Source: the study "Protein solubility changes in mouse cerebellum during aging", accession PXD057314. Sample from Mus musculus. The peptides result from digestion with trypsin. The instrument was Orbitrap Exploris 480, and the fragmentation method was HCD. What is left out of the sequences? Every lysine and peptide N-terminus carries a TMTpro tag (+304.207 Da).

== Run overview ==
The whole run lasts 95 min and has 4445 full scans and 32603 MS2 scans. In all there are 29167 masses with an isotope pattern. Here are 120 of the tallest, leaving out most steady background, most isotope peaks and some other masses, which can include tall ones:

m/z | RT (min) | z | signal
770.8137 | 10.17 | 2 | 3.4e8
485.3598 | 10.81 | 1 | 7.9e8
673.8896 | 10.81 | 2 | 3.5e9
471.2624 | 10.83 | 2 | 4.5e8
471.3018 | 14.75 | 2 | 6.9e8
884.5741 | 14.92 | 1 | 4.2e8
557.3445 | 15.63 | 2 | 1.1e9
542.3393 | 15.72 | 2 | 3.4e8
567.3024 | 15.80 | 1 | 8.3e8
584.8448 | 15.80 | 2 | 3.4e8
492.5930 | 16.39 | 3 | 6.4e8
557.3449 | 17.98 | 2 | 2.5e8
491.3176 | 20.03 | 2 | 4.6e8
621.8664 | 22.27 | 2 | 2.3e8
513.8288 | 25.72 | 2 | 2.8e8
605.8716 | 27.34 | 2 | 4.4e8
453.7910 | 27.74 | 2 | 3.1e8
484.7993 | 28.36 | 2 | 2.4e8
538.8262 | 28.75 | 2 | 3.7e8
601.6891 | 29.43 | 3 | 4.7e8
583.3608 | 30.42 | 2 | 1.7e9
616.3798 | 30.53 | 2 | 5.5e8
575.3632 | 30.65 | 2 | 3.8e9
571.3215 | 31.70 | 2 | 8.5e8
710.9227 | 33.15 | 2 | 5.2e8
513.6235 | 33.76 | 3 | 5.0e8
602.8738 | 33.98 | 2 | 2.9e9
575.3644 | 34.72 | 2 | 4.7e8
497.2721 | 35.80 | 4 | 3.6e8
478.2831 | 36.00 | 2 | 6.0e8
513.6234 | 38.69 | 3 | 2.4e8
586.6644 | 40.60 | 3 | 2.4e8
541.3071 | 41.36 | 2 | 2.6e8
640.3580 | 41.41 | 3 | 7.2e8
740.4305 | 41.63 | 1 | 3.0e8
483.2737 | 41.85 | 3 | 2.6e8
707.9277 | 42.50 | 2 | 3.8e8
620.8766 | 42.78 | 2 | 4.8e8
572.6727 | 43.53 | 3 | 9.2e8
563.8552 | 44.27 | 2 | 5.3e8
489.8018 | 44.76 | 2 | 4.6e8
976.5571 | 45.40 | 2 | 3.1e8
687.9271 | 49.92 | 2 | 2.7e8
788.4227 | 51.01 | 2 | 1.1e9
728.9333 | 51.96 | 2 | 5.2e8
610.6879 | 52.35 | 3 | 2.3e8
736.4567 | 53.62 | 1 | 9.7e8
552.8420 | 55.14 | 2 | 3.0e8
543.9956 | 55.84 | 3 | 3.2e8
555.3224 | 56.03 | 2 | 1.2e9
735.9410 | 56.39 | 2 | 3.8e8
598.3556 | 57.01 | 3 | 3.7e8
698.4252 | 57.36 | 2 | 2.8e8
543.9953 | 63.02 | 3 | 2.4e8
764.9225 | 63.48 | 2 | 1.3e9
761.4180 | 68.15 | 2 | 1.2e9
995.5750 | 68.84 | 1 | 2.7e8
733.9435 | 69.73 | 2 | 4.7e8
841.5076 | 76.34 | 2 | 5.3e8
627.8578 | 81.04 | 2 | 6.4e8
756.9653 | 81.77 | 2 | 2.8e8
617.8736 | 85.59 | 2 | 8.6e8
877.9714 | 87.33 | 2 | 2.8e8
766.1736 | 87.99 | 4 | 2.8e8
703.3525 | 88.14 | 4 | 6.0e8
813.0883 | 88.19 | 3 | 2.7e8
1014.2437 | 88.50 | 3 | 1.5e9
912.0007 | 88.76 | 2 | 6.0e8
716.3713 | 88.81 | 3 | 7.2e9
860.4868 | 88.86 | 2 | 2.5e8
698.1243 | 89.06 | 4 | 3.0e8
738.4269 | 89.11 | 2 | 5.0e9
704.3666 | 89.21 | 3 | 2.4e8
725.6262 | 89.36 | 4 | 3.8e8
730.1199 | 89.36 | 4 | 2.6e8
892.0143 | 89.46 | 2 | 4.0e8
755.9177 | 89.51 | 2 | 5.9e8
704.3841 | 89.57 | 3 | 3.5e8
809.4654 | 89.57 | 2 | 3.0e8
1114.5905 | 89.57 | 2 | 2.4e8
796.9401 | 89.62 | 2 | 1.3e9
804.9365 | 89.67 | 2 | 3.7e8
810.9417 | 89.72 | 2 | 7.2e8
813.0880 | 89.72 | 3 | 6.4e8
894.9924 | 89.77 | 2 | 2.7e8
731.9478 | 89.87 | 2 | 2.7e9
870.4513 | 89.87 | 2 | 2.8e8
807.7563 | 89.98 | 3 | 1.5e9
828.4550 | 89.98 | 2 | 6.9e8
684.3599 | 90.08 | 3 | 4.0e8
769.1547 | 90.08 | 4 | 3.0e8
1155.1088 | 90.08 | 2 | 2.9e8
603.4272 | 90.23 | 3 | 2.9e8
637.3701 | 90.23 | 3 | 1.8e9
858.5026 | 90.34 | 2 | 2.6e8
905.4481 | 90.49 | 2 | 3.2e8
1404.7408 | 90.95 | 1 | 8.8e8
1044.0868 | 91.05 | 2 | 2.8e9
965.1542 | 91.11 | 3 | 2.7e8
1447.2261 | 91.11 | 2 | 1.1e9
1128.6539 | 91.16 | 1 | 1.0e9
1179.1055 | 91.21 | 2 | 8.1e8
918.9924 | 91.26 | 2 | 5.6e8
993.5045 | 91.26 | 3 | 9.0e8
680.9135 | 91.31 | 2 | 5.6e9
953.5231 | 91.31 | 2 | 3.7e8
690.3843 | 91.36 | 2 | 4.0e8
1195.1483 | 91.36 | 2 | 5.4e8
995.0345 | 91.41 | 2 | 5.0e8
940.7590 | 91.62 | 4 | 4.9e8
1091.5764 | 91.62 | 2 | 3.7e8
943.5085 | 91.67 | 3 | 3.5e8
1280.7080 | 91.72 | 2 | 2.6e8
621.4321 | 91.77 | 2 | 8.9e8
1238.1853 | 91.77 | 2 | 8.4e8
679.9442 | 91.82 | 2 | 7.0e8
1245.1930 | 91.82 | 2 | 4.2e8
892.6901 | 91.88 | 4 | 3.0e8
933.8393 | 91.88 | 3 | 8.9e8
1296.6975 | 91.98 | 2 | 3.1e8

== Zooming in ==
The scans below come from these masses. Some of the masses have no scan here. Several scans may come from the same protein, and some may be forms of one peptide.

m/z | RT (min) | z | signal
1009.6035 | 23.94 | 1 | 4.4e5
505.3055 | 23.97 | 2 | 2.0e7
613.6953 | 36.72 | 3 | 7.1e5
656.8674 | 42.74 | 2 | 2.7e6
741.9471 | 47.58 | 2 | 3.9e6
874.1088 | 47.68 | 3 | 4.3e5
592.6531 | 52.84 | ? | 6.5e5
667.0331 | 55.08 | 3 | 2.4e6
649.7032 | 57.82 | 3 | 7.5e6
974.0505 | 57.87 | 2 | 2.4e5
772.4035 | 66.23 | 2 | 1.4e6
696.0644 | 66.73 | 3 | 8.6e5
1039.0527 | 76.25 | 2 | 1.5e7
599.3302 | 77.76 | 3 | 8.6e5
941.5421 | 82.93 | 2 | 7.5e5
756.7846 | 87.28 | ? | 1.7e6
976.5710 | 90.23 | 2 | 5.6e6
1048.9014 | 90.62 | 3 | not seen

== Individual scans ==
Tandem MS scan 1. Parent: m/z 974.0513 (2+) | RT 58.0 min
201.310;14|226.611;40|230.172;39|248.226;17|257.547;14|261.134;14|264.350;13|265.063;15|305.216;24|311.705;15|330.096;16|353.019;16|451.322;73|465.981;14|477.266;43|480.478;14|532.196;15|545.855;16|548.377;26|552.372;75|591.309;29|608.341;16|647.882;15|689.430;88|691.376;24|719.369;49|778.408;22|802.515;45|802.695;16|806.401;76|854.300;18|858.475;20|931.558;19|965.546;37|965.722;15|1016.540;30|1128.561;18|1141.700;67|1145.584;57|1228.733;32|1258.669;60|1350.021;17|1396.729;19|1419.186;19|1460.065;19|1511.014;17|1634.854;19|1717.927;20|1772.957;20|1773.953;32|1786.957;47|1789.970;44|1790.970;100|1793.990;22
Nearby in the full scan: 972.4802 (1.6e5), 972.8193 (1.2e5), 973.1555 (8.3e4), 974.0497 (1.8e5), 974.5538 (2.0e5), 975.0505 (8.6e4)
Putative IDs:
- GDNQSPIELHTK - confident
From: Carbonic anhydrase 3 (Ca3, P16015)
Labelled peaks:
m/z 451.32: y1
m/z 552.37: y2
m/z 689.43: y3
m/z 802.52: y4
m/z 931.56: y5
m/z 1141.70: y7
m/z 1228.73: y8
m/z 477.27: b2
m/z 591.31: b3
m/z 719.37: b4
m/z 806.40: b5
m/z 1016.54: b7
m/z 1145.58: b8
m/z 1258.67: b9
m/z 1128.56: b8-NH3
m/z 691.38: a4
m/z 778.41: a5
m/z 305.22: intact tag

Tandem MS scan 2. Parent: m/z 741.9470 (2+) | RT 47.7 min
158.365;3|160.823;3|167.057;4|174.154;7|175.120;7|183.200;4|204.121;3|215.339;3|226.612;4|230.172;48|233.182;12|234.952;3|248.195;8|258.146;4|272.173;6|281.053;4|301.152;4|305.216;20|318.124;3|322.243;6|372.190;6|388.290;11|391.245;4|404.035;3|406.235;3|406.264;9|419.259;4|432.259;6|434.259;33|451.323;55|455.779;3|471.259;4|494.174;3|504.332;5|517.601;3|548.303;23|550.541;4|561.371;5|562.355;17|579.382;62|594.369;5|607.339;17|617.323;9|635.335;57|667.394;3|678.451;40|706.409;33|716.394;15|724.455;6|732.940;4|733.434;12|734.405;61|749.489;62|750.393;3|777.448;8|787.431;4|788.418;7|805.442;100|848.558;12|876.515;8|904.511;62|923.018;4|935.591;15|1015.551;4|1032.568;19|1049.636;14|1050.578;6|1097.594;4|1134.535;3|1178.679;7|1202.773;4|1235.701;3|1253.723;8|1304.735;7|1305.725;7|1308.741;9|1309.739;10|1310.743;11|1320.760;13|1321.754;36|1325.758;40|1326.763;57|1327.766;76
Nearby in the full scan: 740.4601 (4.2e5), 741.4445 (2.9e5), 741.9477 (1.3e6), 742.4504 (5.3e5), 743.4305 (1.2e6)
Putative IDs:
- ENSVAVQK - confident
From: Guanylate-binding protein 4 (Gbp4, A4UUI3) (or a close relative)
Labelled peaks:
m/z 451.32: y1
m/z 579.38: y2
m/z 678.45: y3
m/z 749.49: y4
m/z 848.56: y5
m/z 935.59: y6
m/z 1049.64: y7
m/z 434.26: b1
m/z 548.30: b2
m/z 635.34: b3
m/z 734.41: b4
m/z 805.44: b5
m/z 904.51: b6
m/z 1032.57: b7
m/z 561.37: y2-H2O
m/z 562.36: y2-NH3
m/z 617.32: b3-H2O
m/z 716.39: b4-H2O
m/z 787.43: b5-H2O
m/z 788.42: b5-NH3
m/z 1015.55: b7-NH3
m/z 406.26: a1
m/z 607.34: a3
m/z 706.41: a4
m/z 777.45: a5
m/z 876.52: a6
m/z 732.94: precursor-H2O 2+
m/z 733.43: precursor-NH3 2+
m/z 258.15: internal SVA
m/z 301.15: internal NSV
m/z 372.19: internal NSVA
m/z 305.22: intact tag

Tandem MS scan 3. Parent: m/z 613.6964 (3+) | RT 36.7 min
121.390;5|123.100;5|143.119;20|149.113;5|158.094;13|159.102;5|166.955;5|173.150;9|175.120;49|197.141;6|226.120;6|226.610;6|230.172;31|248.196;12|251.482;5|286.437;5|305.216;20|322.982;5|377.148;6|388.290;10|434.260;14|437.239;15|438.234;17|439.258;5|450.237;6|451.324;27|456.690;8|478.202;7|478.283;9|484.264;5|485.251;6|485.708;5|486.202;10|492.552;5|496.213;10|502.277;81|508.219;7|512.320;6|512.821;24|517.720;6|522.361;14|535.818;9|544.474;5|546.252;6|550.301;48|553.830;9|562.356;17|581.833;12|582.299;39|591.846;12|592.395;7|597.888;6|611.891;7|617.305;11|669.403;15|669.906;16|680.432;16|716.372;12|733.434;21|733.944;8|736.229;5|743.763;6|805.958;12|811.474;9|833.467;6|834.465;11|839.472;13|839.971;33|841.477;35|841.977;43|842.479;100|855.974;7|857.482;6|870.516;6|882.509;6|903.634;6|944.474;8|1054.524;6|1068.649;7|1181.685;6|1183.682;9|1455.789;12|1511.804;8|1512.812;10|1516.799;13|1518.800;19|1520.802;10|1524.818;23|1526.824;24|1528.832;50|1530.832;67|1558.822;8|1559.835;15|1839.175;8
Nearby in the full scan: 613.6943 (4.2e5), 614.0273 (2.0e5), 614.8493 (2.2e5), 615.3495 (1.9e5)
Putative IDs:
- ESAKVVDQAQR - confident
From: Actin-related protein 3B (Actr3b, Q641P0)
Labelled peaks:
m/z 175.12: y1
m/z 502.28: y4
m/z 617.31: y5
m/z 716.37: y6
m/z 434.26: b1
m/z 512.82: b4 2+
m/z 562.36: b5 2+
m/z 611.89: b6 2+
m/z 669.40: b7 2+
m/z 733.43: b8 2+
m/z 158.09: y1-NH3
m/z 484.26: y4-H2O
m/z 485.25: y4-NH3
m/z 305.22: intact tag
m/z 669.91: b7 2+ iso1

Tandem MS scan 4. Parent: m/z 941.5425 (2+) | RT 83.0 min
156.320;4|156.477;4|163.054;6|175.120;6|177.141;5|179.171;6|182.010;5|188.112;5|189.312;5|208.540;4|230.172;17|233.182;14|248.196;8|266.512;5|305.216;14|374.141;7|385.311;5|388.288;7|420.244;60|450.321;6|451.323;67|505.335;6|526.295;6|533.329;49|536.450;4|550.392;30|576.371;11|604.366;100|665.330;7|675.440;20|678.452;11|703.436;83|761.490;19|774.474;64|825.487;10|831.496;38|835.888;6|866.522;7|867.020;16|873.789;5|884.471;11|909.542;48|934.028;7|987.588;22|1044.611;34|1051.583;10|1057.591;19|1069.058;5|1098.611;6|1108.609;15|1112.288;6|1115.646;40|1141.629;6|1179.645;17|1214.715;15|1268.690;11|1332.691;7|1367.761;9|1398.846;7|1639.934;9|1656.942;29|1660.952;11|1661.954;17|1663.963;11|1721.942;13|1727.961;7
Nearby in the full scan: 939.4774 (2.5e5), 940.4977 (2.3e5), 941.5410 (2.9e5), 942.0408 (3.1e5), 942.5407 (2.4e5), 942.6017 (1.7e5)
Putative IDs:
- DLAVAGPEM[Oxidation]QVK - confident
From: Major vault protein (Mvp, Q9EQK5)
Labelled peaks:
m/z 451.32: y1
m/z 550.39: y2
m/z 678.45: y3
m/z 825.49: y4
m/z 1051.58: y6
m/z 526.30: y6 2+
m/z 1108.61: y7
m/z 1179.65: y8
m/z 420.24: b1
m/z 533.33: b2
m/z 604.37: b3
m/z 703.44: b4
m/z 774.47: b5
m/z 831.50: b6
m/z 1057.59: b8
m/z 1332.69: b10
m/z 761.49: y4-CH4SO
m/z 987.59: y6-CH4SO
m/z 1044.61: y7-CH4SO
m/z 1115.65: y8-CH4SO
m/z 1214.72: y9-CH4SO
m/z 1398.85: y11-CH4SO
m/z 1268.69: b10-CH4SO
m/z 1367.76: b11-CH4SO
m/z 505.34: a2
m/z 576.37: a3
m/z 675.44: a4
m/z 909.54: precursor-CH4SO 2+
m/z 374.14: internal PEM[Oxidation]
m/z 305.22: intact tag

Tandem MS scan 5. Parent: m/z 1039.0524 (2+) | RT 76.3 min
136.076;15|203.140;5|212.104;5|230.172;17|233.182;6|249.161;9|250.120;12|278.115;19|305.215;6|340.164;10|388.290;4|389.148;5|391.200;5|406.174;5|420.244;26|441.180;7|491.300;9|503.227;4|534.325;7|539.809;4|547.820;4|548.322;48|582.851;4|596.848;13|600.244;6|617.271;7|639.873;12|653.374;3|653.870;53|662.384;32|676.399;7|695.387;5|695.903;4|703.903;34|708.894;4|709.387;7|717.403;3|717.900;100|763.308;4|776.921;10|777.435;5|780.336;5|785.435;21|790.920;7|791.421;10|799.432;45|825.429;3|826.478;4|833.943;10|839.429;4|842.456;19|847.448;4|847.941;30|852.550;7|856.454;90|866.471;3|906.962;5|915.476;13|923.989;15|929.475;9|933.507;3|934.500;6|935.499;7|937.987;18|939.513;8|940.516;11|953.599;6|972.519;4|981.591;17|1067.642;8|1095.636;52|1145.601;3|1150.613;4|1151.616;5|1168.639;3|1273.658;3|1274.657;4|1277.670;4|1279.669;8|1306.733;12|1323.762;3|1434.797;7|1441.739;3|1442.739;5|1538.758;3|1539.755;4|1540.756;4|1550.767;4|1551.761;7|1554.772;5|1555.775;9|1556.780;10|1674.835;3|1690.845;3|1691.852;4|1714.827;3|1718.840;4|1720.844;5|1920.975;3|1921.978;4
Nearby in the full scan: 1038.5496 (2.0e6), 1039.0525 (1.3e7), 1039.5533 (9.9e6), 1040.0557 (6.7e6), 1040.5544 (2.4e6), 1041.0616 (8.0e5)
Putative IDs:
- DKENPNQYNYIA - confident
From: Cullin-4B (Cul4b, A2A432)
Labelled peaks:
m/z 203.14: y2
m/z 420.24: b1
m/z 852.55: b2
m/z 981.59: b3
m/z 1095.64: b4
m/z 1306.73: b6
m/z 653.87: b6 2+
m/z 1434.80: b7
m/z 717.90: b7 2+
m/z 799.43: b8 2+
m/z 856.45: b9 2+
m/z 937.99: b10 2+
m/z 708.89: b7-H2O 2+
m/z 709.39: b7-NH3 2+
m/z 790.92: b8-NH3 2+
m/z 847.45: b9-H2O 2+
m/z 847.94: b9-NH3 2+
m/z 929.48: b10-NH3 2+
m/z 953.60: a3
m/z 1067.64: a4
m/z 212.10: internal NP
m/z 250.12: internal YN-CO
m/z 278.12: internal YN
m/z 340.16: internal PNQ
m/z 391.20: internal NYI
m/z 406.17: internal NQY
m/z 441.18: internal YNY
m/z 503.23: internal PNQY
m/z 617.27: internal PNQYN
m/z 676.40: internal KEN
m/z 780.34: internal PNQYNY
m/z 136.08: immonium Y
m/z 305.22: intact tag
m/z 791.42: b8-NH3 2+ iso1

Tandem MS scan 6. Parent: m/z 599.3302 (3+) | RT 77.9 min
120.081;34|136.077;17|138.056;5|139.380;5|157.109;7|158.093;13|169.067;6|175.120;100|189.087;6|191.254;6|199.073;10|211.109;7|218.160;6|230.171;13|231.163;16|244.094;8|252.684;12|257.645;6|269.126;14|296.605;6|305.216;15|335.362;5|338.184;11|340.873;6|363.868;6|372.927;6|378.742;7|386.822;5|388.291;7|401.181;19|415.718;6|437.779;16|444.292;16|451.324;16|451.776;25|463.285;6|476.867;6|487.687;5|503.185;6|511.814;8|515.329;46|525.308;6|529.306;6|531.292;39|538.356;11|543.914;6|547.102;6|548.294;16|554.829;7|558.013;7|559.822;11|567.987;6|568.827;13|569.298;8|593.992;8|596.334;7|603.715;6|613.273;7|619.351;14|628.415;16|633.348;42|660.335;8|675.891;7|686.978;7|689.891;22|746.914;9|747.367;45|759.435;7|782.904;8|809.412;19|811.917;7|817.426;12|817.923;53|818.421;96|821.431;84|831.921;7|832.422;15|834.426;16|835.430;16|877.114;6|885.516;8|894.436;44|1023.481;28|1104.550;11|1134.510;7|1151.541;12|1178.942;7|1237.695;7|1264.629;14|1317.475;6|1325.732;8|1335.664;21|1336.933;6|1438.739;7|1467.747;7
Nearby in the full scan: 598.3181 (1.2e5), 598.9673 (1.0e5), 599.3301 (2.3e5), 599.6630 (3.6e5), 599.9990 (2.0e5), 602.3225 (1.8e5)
Putative IDs:
- RALQEFSELNER - confident
From: Serine/threonine-protein kinase MRCK beta (Cdc42bpb, Q7TT50)
Labelled peaks:
m/z 175.12: y1
m/z 531.29: y4
m/z 660.34: y5
m/z 747.37: y6
m/z 894.44: y7
m/z 1023.48: y8
m/z 1151.54: y9
m/z 1264.63: y10
m/z 1335.66: y11
m/z 231.16: b1 2+
m/z 451.78: b5 2+
m/z 525.31: b6 2+
m/z 568.83: b7 2+
m/z 633.35: b8 2+
m/z 689.89: b9 2+
m/z 746.91: b10 2+
m/z 157.11: y1-H2O
m/z 158.09: y1-NH3
m/z 401.18: y3-NH3
m/z 1134.51: y9-NH3
m/z 515.33: b2-NH3
m/z 628.42: b3-NH3
m/z 378.74: b4-NH3 2+
m/z 885.52: b5-NH3
m/z 559.82: b7-H2O 2+
m/z 244.09: internal NE
m/z 120.08: immonium F
m/z 305.22: intact tag

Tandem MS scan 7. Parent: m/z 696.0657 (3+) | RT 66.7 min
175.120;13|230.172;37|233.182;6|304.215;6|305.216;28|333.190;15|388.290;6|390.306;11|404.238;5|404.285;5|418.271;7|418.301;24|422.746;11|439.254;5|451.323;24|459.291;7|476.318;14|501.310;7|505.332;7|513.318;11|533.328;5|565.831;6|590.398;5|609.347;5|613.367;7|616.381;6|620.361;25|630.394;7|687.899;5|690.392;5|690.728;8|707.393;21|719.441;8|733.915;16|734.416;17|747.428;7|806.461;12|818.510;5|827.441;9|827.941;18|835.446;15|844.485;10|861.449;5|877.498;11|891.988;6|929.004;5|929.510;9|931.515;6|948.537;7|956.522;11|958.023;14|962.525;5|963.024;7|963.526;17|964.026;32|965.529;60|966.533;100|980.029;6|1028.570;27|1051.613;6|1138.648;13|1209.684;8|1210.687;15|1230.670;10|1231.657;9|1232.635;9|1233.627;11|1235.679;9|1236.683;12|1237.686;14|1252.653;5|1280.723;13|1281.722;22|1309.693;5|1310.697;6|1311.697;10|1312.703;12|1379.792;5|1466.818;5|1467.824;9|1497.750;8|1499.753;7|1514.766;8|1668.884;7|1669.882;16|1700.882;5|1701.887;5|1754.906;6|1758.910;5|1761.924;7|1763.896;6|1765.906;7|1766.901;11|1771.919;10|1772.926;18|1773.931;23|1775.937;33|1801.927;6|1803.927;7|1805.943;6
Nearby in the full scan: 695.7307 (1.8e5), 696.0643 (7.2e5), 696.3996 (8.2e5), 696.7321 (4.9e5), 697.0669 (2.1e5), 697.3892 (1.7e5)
Putative IDs:
- LSDSVAASSEVERK - confident
From: Thyroid hormone receptor interactor 11 (Trip11, B2RY51)
Labelled peaks:
m/z 451.32: y1
m/z 304.22: y2 2+
m/z 418.27: y4 2+
m/z 1051.61: y6
m/z 1138.65: y7
m/z 1209.68: y8
m/z 1280.72: y9
m/z 1379.79: y10
m/z 690.39: y10 2+
m/z 1466.82: y11
m/z 733.92: y11 2+
m/z 1668.88: y13
m/z 418.30: b1
m/z 505.33: b2
m/z 620.36: b3
m/z 707.39: b4
m/z 806.46: b5
m/z 877.50: b6
m/z 948.54: b7
m/z 590.40: y2-NH3
m/z 719.44: y3-NH3
m/z 818.51: y4-NH3
m/z 1233.63: b10-H2O
m/z 390.31: a1
m/z 305.22: intact tag
m/z 734.42: y11 2+ iso1

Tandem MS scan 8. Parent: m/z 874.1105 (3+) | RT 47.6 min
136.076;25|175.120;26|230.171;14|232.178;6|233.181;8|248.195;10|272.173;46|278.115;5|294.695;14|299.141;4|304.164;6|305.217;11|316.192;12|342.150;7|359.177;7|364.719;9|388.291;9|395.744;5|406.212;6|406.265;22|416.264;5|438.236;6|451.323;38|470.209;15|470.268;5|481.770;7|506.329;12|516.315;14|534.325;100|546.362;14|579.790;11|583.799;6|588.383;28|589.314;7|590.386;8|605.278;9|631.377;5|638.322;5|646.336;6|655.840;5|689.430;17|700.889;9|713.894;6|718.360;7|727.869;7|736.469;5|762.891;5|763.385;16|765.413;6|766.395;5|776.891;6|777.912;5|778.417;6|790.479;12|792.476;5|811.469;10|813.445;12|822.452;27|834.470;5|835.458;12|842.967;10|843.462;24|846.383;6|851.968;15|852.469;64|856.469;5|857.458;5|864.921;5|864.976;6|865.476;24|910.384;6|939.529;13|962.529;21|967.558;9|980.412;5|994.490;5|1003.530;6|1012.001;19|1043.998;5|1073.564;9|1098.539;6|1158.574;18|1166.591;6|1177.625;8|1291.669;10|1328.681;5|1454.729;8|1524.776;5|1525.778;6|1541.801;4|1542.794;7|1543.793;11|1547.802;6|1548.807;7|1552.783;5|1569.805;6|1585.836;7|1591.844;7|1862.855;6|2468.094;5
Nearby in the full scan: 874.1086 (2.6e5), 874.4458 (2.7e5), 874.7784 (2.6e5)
Putative IDs:
- TQPPM[Oxidation]QYYNSQGDTTHK - confident
From: Plakophilin-4 (Pkp4, Q68FH0)
Labelled peaks:
m/z 451.32: y1
m/z 588.38: y2
m/z 294.70: y2 2+
m/z 689.43: y3
m/z 790.48: y4
m/z 395.74: y4 2+
m/z 962.53: y6
m/z 481.77: y6 2+
m/z 1177.63: y8
m/z 589.31: y8 2+
m/z 1291.67: y9
m/z 646.34: y9 2+
m/z 1454.73: y10
m/z 727.87: y10 2+
m/z 1044.00: y15 2+
m/z 406.27: b1
m/z 534.33: b2
m/z 631.38: b3
m/z 1003.53: b6
m/z 1166.59: b7
m/z 1073.56: y7-NH3
m/z 864.92: y12-NH3 2+
m/z 1012.00: y15-CH4SO 2+
m/z 516.32: b2-H2O
m/z 811.47: b5-CH4SO
m/z 857.46: b5-H2O
m/z 939.53: b6-CH4SO
m/z 506.33: a2
m/z 342.15: internal PPM[Oxidation]
m/z 470.21: internal QPPM[Oxidation]
m/z 136.08: immonium Y
m/z 305.22: intact tag

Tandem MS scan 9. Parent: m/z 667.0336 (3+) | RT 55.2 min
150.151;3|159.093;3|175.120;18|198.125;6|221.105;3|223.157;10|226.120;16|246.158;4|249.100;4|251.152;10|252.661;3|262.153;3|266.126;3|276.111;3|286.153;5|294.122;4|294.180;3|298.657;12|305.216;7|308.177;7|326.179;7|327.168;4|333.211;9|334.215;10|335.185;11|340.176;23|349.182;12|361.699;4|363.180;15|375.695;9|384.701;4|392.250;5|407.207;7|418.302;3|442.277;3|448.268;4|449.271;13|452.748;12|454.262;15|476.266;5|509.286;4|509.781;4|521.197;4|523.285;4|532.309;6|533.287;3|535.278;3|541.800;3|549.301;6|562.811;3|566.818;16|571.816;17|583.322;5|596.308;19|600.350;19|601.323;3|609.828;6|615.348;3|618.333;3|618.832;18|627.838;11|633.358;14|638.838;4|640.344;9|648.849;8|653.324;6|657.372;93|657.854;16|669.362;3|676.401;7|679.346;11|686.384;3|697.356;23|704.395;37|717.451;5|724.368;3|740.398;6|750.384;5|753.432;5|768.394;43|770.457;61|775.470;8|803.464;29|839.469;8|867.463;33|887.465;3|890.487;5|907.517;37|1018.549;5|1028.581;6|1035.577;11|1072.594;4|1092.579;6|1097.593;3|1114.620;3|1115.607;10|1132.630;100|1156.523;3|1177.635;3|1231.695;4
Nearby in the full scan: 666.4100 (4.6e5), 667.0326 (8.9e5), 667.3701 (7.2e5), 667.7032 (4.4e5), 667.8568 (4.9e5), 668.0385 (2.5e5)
Putative IDs:
- SGM[Oxidation]TAVPQHLGPSLQR - confident
From: Plakophilin-4 (Pkp4, Q68FH0)
Labelled peaks:
m/z 175.12: y1
m/z 600.35: y5
m/z 657.37: y6
m/z 770.46: y7
m/z 907.52: y8
m/z 454.26: y8 2+
m/z 1035.58: y9
m/z 1132.63: y10
m/z 566.82: y10 2+
m/z 1231.70: y11
m/z 392.25: b1
m/z 449.27: b2
m/z 596.31: b3
m/z 697.36: b4
m/z 768.39: b5
m/z 867.46: b6
m/z 1092.58: b8
m/z 286.15: y2-NH3
m/z 583.32: y5-NH3
m/z 640.34: y6-NH3
m/z 753.43: y7-NH3
m/z 890.49: y8-NH3
m/z 1018.55: y9-NH3
m/z 509.29: y9-H2O 2+
m/z 509.78: y9-NH3 2+
m/z 1114.62: y10-H2O
m/z 1115.61: y10-NH3
m/z 532.31: b3-CH4SO
m/z 633.36: b4-CH4SO
m/z 679.35: b4-H2O
m/z 704.40: b5-CH4SO
m/z 750.38: b5-H2O
m/z 803.46: b6-CH4SO
m/z 1028.58: b8-CH4SO
m/z 669.36: a4
m/z 740.40: a5
m/z 839.47: a6
m/z 198.13: internal PQ-CO
m/z 223.16: internal HL-CO
m/z 226.12: internal PQ
m/z 251.15: internal HL
m/z 266.13: internal QH
m/z 363.18: internal PQH
m/z 476.27: internal PQHL
m/z 533.29: internal PQHLG
m/z 305.22: intact tag

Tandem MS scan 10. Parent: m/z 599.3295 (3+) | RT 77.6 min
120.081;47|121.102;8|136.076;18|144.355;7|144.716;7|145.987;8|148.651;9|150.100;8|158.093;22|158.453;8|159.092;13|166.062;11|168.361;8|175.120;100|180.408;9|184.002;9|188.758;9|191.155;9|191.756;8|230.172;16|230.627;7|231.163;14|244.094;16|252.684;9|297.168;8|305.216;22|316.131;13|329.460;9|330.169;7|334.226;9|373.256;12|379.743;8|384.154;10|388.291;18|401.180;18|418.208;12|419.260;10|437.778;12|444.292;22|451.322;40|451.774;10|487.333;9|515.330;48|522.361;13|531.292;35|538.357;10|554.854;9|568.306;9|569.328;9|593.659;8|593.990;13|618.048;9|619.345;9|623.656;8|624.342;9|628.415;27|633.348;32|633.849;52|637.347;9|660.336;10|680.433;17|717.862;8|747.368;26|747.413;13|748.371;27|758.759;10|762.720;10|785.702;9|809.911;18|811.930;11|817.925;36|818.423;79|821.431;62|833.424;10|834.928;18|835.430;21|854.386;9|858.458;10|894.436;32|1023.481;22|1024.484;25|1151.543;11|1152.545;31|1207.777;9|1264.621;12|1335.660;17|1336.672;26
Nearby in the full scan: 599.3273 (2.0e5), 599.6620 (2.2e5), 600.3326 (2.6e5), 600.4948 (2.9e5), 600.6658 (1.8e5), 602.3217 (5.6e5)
The same precursor as scan 6 and at about the same time. Shared peaks include scan 6's y4, y5, y6, y7, y8, y9, y10 and y11.
Putative IDs:
- RALQEFSELNER - confident
From: Serine/threonine-protein kinase MRCK beta (Cdc42bpb, Q7TT50)
Labelled peaks:
m/z 175.12: y1
m/z 418.21: y3
m/z 531.29: y4
m/z 660.34: y5
m/z 747.37: y6
m/z 894.44: y7
m/z 1023.48: y8
m/z 1151.54: y9
m/z 1264.62: y10
m/z 1335.66: y11
m/z 231.16: b1 2+
m/z 451.77: b5 2+
m/z 633.35: b8 2+
m/z 158.09: y1-NH3
m/z 401.18: y3-NH3
m/z 515.33: b2-NH3
m/z 628.42: b3-NH3
m/z 624.34: b8-H2O 2+
m/z 593.66: precursor-NH3 3+
m/z 330.17: internal SEL
m/z 120.08: immonium F
m/z 305.22: intact tag
m/z 593.99: precursor-NH3 3+ iso1
m/z 1024.48: y8 iso1
m/z 1336.67: y11 iso1

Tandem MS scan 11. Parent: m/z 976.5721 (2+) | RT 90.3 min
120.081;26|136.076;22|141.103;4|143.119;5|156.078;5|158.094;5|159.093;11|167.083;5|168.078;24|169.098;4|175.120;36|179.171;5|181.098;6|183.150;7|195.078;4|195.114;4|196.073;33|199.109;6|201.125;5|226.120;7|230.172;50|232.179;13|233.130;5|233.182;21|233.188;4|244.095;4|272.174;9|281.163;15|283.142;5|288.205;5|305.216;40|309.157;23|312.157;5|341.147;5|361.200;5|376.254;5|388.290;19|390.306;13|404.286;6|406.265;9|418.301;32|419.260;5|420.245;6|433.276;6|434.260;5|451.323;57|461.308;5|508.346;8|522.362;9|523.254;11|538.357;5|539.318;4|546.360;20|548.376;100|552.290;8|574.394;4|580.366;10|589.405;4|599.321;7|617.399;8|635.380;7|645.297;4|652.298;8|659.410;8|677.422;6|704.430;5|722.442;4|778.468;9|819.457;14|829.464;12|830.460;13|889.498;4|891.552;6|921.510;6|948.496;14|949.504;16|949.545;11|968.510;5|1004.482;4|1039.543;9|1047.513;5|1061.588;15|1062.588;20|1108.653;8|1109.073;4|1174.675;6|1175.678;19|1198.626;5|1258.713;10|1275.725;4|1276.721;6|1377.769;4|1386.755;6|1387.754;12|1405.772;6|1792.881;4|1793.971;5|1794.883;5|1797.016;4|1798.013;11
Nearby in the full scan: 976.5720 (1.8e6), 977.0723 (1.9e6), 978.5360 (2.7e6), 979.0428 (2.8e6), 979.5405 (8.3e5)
Putative IDs:
- LQASDELLTEPK - confident
From: RAD50-interacting protein 1 (Rint1, Q8BZ36)
Labelled peaks:
m/z 451.32: y1
m/z 548.38: y2
m/z 677.42: y3
m/z 778.47: y4
m/z 891.55: y5
m/z 418.30: b1
m/z 546.36: b2
m/z 617.40: b3
m/z 704.43: b4
m/z 819.46: b5
m/z 948.50: b6
m/z 1061.59: b7
m/z 1174.68: b8
m/z 1275.73: b9
m/z 659.41: y3-H2O
m/z 1386.76: b10-H2O
m/z 390.31: a1
m/z 589.41: a3
m/z 305.22: intact tag
m/z 949.50: b6 iso1
m/z 1062.59: b7 iso1
m/z 1276.72: b9 iso1

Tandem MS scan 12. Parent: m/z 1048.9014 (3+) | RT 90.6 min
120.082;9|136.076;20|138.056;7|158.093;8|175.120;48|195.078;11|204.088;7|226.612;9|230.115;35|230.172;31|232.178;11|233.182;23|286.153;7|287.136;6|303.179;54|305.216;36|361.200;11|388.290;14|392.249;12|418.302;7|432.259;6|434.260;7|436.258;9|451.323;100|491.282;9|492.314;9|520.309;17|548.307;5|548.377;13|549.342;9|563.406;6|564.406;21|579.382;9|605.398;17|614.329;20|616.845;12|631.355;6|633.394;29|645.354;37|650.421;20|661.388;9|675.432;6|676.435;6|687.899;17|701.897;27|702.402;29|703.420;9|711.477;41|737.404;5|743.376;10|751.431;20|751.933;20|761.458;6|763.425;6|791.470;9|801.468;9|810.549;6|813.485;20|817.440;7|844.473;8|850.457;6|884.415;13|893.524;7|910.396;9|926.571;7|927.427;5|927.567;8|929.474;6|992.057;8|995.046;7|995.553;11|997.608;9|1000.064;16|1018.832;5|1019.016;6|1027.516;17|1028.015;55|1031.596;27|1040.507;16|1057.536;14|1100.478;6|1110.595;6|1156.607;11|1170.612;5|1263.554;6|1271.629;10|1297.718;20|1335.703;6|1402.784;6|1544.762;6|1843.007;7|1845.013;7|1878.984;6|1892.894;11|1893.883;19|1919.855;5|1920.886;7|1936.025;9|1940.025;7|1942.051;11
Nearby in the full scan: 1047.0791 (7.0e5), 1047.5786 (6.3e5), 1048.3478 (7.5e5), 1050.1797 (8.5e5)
Putative IDs:
- DRAVFPQNGLVVSSVDVQSVEPVDQR - confident
From: Major vault protein (Mvp, Q9EQK5)
Labelled peaks:
m/z 175.12: y1
m/z 303.18: y2
m/z 614.33: y5
m/z 743.38: y6
m/z 929.47: y8
m/z 1057.54: y9
m/z 1156.61: y10
m/z 1271.63: y11
m/z 1544.76: y14
m/z 893.52: b5
m/z 616.85: b8 2+
m/z 645.35: b9 2+
m/z 1402.78: b10
m/z 701.90: b10 2+
m/z 751.43: b11 2+
m/z 995.05: b16 2+
m/z 158.09: y1-NH3
m/z 286.15: y2-NH3
m/z 1040.51: y9-NH3
m/z 392.25: a1
m/z 120.08: immonium F
m/z 305.22: intact tag
m/z 702.40: b10 2+ iso1
m/z 751.93: b11 2+ iso1
m/z 995.55: b16 2+ iso1

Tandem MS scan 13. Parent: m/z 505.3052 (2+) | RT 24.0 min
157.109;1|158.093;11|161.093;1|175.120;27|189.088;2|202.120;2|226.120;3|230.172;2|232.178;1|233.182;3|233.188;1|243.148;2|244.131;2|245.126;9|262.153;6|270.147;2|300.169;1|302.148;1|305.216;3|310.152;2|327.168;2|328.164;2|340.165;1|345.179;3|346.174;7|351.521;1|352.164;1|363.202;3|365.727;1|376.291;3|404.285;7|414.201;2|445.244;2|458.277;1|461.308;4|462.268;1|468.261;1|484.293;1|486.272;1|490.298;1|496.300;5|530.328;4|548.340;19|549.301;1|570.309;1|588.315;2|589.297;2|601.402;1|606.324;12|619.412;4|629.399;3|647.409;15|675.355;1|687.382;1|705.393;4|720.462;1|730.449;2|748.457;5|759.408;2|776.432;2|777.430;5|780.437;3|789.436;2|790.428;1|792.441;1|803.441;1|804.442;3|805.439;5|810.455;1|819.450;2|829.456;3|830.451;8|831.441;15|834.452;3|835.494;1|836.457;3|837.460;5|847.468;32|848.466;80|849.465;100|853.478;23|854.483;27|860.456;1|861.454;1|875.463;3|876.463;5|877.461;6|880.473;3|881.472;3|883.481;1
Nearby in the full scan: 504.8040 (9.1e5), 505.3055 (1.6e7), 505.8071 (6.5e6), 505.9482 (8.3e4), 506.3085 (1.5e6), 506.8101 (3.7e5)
Putative IDs:
- VGSVTSR - confident
From: Plakophilin-4 (Pkp4, Q68FH0)
Labelled peaks:
m/z 175.12: y1
m/z 262.15: y2
m/z 363.20: y3
m/z 462.27: y4
m/z 549.30: y5
m/z 606.32: y6
m/z 404.29: b1
m/z 461.31: b2
m/z 548.34: b3
m/z 647.41: b4
m/z 748.46: b5
m/z 835.49: b6
m/z 157.11: y1-H2O
m/z 158.09: y1-NH3
m/z 245.13: y2-NH3
m/z 346.17: y3-NH3
m/z 445.24: y4-NH3
m/z 588.32: y6-H2O
m/z 589.30: y6-NH3
m/z 530.33: b3-H2O
m/z 629.40: b4-H2O
m/z 730.45: b5-H2O
m/z 376.29: a1
m/z 619.41: a4
m/z 720.46: a5
m/z 496.30: precursor-H2O 2+
m/z 226.12: internal GSV-H2O
m/z 244.13: internal GSV
m/z 345.18: internal GSVT
m/z 305.22: intact tag

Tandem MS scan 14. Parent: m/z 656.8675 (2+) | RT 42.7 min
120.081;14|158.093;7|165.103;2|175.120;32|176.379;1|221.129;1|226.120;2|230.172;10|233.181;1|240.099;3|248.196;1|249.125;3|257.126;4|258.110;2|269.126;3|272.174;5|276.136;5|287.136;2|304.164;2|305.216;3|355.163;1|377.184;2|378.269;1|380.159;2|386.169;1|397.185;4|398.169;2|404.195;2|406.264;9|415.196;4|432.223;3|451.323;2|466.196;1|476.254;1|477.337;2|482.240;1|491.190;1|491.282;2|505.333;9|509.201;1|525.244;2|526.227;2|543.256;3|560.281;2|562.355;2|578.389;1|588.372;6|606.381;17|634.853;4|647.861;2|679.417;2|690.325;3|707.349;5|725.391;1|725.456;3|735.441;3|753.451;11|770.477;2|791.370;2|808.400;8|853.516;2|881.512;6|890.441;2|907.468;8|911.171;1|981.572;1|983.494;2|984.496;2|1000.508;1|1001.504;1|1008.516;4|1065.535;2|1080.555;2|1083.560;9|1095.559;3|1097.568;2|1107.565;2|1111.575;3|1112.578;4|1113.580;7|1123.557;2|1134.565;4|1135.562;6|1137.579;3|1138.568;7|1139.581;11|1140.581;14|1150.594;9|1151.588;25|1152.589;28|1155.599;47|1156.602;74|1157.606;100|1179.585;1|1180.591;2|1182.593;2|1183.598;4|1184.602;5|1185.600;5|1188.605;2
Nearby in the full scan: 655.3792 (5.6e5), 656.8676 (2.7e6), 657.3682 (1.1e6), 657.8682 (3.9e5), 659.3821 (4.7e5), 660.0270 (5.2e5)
Putative IDs:
- TVTFQQER - confident
From: Thyroid hormone receptor interactor 11 (Trip11, B2RY51)
Labelled peaks:
m/z 175.12: y1
m/z 304.16: y2
m/z 432.22: y3
m/z 560.28: y4
m/z 707.35: y5
m/z 808.40: y6
m/z 907.47: y7
m/z 406.26: b1
m/z 505.33: b2
m/z 606.38: b3
m/z 753.45: b4
m/z 881.51: b5
m/z 158.09: y1-NH3
m/z 287.14: y2-NH3
m/z 415.20: y3-NH3
m/z 543.26: y4-NH3
m/z 690.33: y5-NH3
m/z 791.37: y6-NH3
m/z 890.44: y7-NH3
m/z 588.37: b3-H2O
m/z 735.44: b4-H2O
m/z 378.27: a1
m/z 477.34: a2
m/z 578.39: a3
m/z 725.46: a4
m/z 853.52: a5
m/z 647.86: precursor-H2O 2+
m/z 377.18: internal TFQ
m/z 386.17: internal QQE
m/z 404.20: internal FQQ
m/z 476.25: internal VTFQ
m/z 120.08: immonium F
m/z 305.22: intact tag

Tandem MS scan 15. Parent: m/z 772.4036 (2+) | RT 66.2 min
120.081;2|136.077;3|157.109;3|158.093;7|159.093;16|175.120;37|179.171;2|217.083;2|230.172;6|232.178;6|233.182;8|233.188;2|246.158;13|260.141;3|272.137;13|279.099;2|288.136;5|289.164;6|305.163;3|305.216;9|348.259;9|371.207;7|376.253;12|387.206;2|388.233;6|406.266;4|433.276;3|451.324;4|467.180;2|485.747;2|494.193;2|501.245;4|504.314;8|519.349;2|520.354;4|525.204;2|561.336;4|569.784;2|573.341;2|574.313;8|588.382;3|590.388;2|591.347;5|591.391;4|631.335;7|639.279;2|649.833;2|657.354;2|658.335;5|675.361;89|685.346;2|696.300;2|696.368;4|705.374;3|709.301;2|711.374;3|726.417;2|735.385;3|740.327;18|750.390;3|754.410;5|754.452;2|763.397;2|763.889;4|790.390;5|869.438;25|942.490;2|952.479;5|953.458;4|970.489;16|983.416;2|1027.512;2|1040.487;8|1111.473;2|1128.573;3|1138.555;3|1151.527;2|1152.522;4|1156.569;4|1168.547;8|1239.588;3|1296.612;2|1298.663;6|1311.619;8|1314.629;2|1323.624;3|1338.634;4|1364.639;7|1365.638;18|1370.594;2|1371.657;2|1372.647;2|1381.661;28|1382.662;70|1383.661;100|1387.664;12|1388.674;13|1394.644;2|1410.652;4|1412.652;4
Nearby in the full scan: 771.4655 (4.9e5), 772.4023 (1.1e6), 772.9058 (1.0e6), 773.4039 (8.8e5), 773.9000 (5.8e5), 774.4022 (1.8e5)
Putative IDs:
- AQSYDTWVNR - confident
From: Lysine-specific demethylase 5A (Kdm5a, Q3UXZ9)
Labelled peaks:
m/z 175.12: y1
m/z 289.16: y2
m/z 388.23: y3
m/z 574.31: y4
m/z 675.36: y5
m/z 790.39: y6
m/z 953.46: y7
m/z 1040.49: y8
m/z 1168.55: y9
m/z 376.25: b1
m/z 504.31: b2
m/z 591.35: b3
m/z 754.41: b4
m/z 869.44: b5
m/z 970.49: b6
m/z 1156.57: b7
m/z 157.11: y1-H2O
m/z 158.09: y1-NH3
m/z 272.14: y2-NH3
m/z 371.21: y3-NH3
m/z 657.35: y5-H2O
m/z 658.34: y5-NH3
m/z 1151.53: y9-NH3
m/z 573.34: b3-H2O
m/z 952.48: b6-H2O
m/z 1138.56: b7-H2O
m/z 348.26: a1
m/z 726.42: a4
m/z 942.49: a6
m/z 1128.57: a7
m/z 763.40: precursor-H2O 2+
m/z 763.89: precursor-NH3 2+
m/z 217.08: internal DT
m/z 260.14: internal TW-CO
m/z 279.10: internal YD
m/z 288.14: internal TW
m/z 387.21: internal TWV
m/z 467.18: internal SYDT
m/z 494.19: internal QSYD
m/z 136.08: immonium Y
m/z 159.09: immonium W
m/z 305.22: intact tag

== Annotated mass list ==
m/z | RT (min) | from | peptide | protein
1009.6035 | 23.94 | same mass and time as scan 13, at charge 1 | VGSVTSR | Pkp4
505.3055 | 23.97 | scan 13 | VGSVTSR | Pkp4
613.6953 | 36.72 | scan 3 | ESAKVVDQAQR | Actr3b
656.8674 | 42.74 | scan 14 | TVTFQQER | Trip11
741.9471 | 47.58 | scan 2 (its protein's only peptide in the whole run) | ENSVAVQK | Gbp4 (or a close relative) (rests on one peptide)
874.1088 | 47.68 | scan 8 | TQPPM[Oxidation]QYYNSQGDTTHK | Pkp4
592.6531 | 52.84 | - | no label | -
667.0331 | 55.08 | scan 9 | SGM[Oxidation]TAVPQHLGPSLQR | Pkp4
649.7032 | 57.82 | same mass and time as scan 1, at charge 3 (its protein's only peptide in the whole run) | GDNQSPIELHTK | Ca3 (rests on one peptide)
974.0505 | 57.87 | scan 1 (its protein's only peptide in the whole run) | GDNQSPIELHTK | Ca3 (rests on one peptide)
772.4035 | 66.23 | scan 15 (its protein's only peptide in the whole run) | AQSYDTWVNR | Kdm5a (rests on one peptide)
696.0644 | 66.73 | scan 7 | LSDSVAASSEVERK | Trip11
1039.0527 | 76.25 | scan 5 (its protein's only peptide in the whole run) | DKENPNQYNYIA | Cul4b (rests on one peptide)
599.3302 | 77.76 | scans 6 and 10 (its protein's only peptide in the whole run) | RALQEFSELNER | Cdc42bpb (rests on one peptide)
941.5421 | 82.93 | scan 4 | DLAVAGPEM[Oxidation]QVK | Mvp
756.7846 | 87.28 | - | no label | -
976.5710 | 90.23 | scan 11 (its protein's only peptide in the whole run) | LQASDELLTEPK | Rint1 (rests on one peptide)
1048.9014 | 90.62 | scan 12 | DRAVFPQNGLVVSSVDVQSVEPVDQR | Mvp

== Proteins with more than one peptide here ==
- Scans 4 and 12: 2 peptides of Major vault protein (Mvp, Q9EQK5). These scans cover residues 624-649 and 809-820 of its 861 residues.
- Scans 7 and 14: 2 peptides of Thyroid hormone receptor interactor 11 (Trip11, B2RY51). These scans cover residues 1370-1383 and 1536-1543 of its 1976 residues.
- Scans 8, 9 and 13: 3 peptides of Plakophilin-4 (Pkp4, Q68FH0). These scans cover residues 287-293, 340-355 and 1064-1080 of its 1190 residues.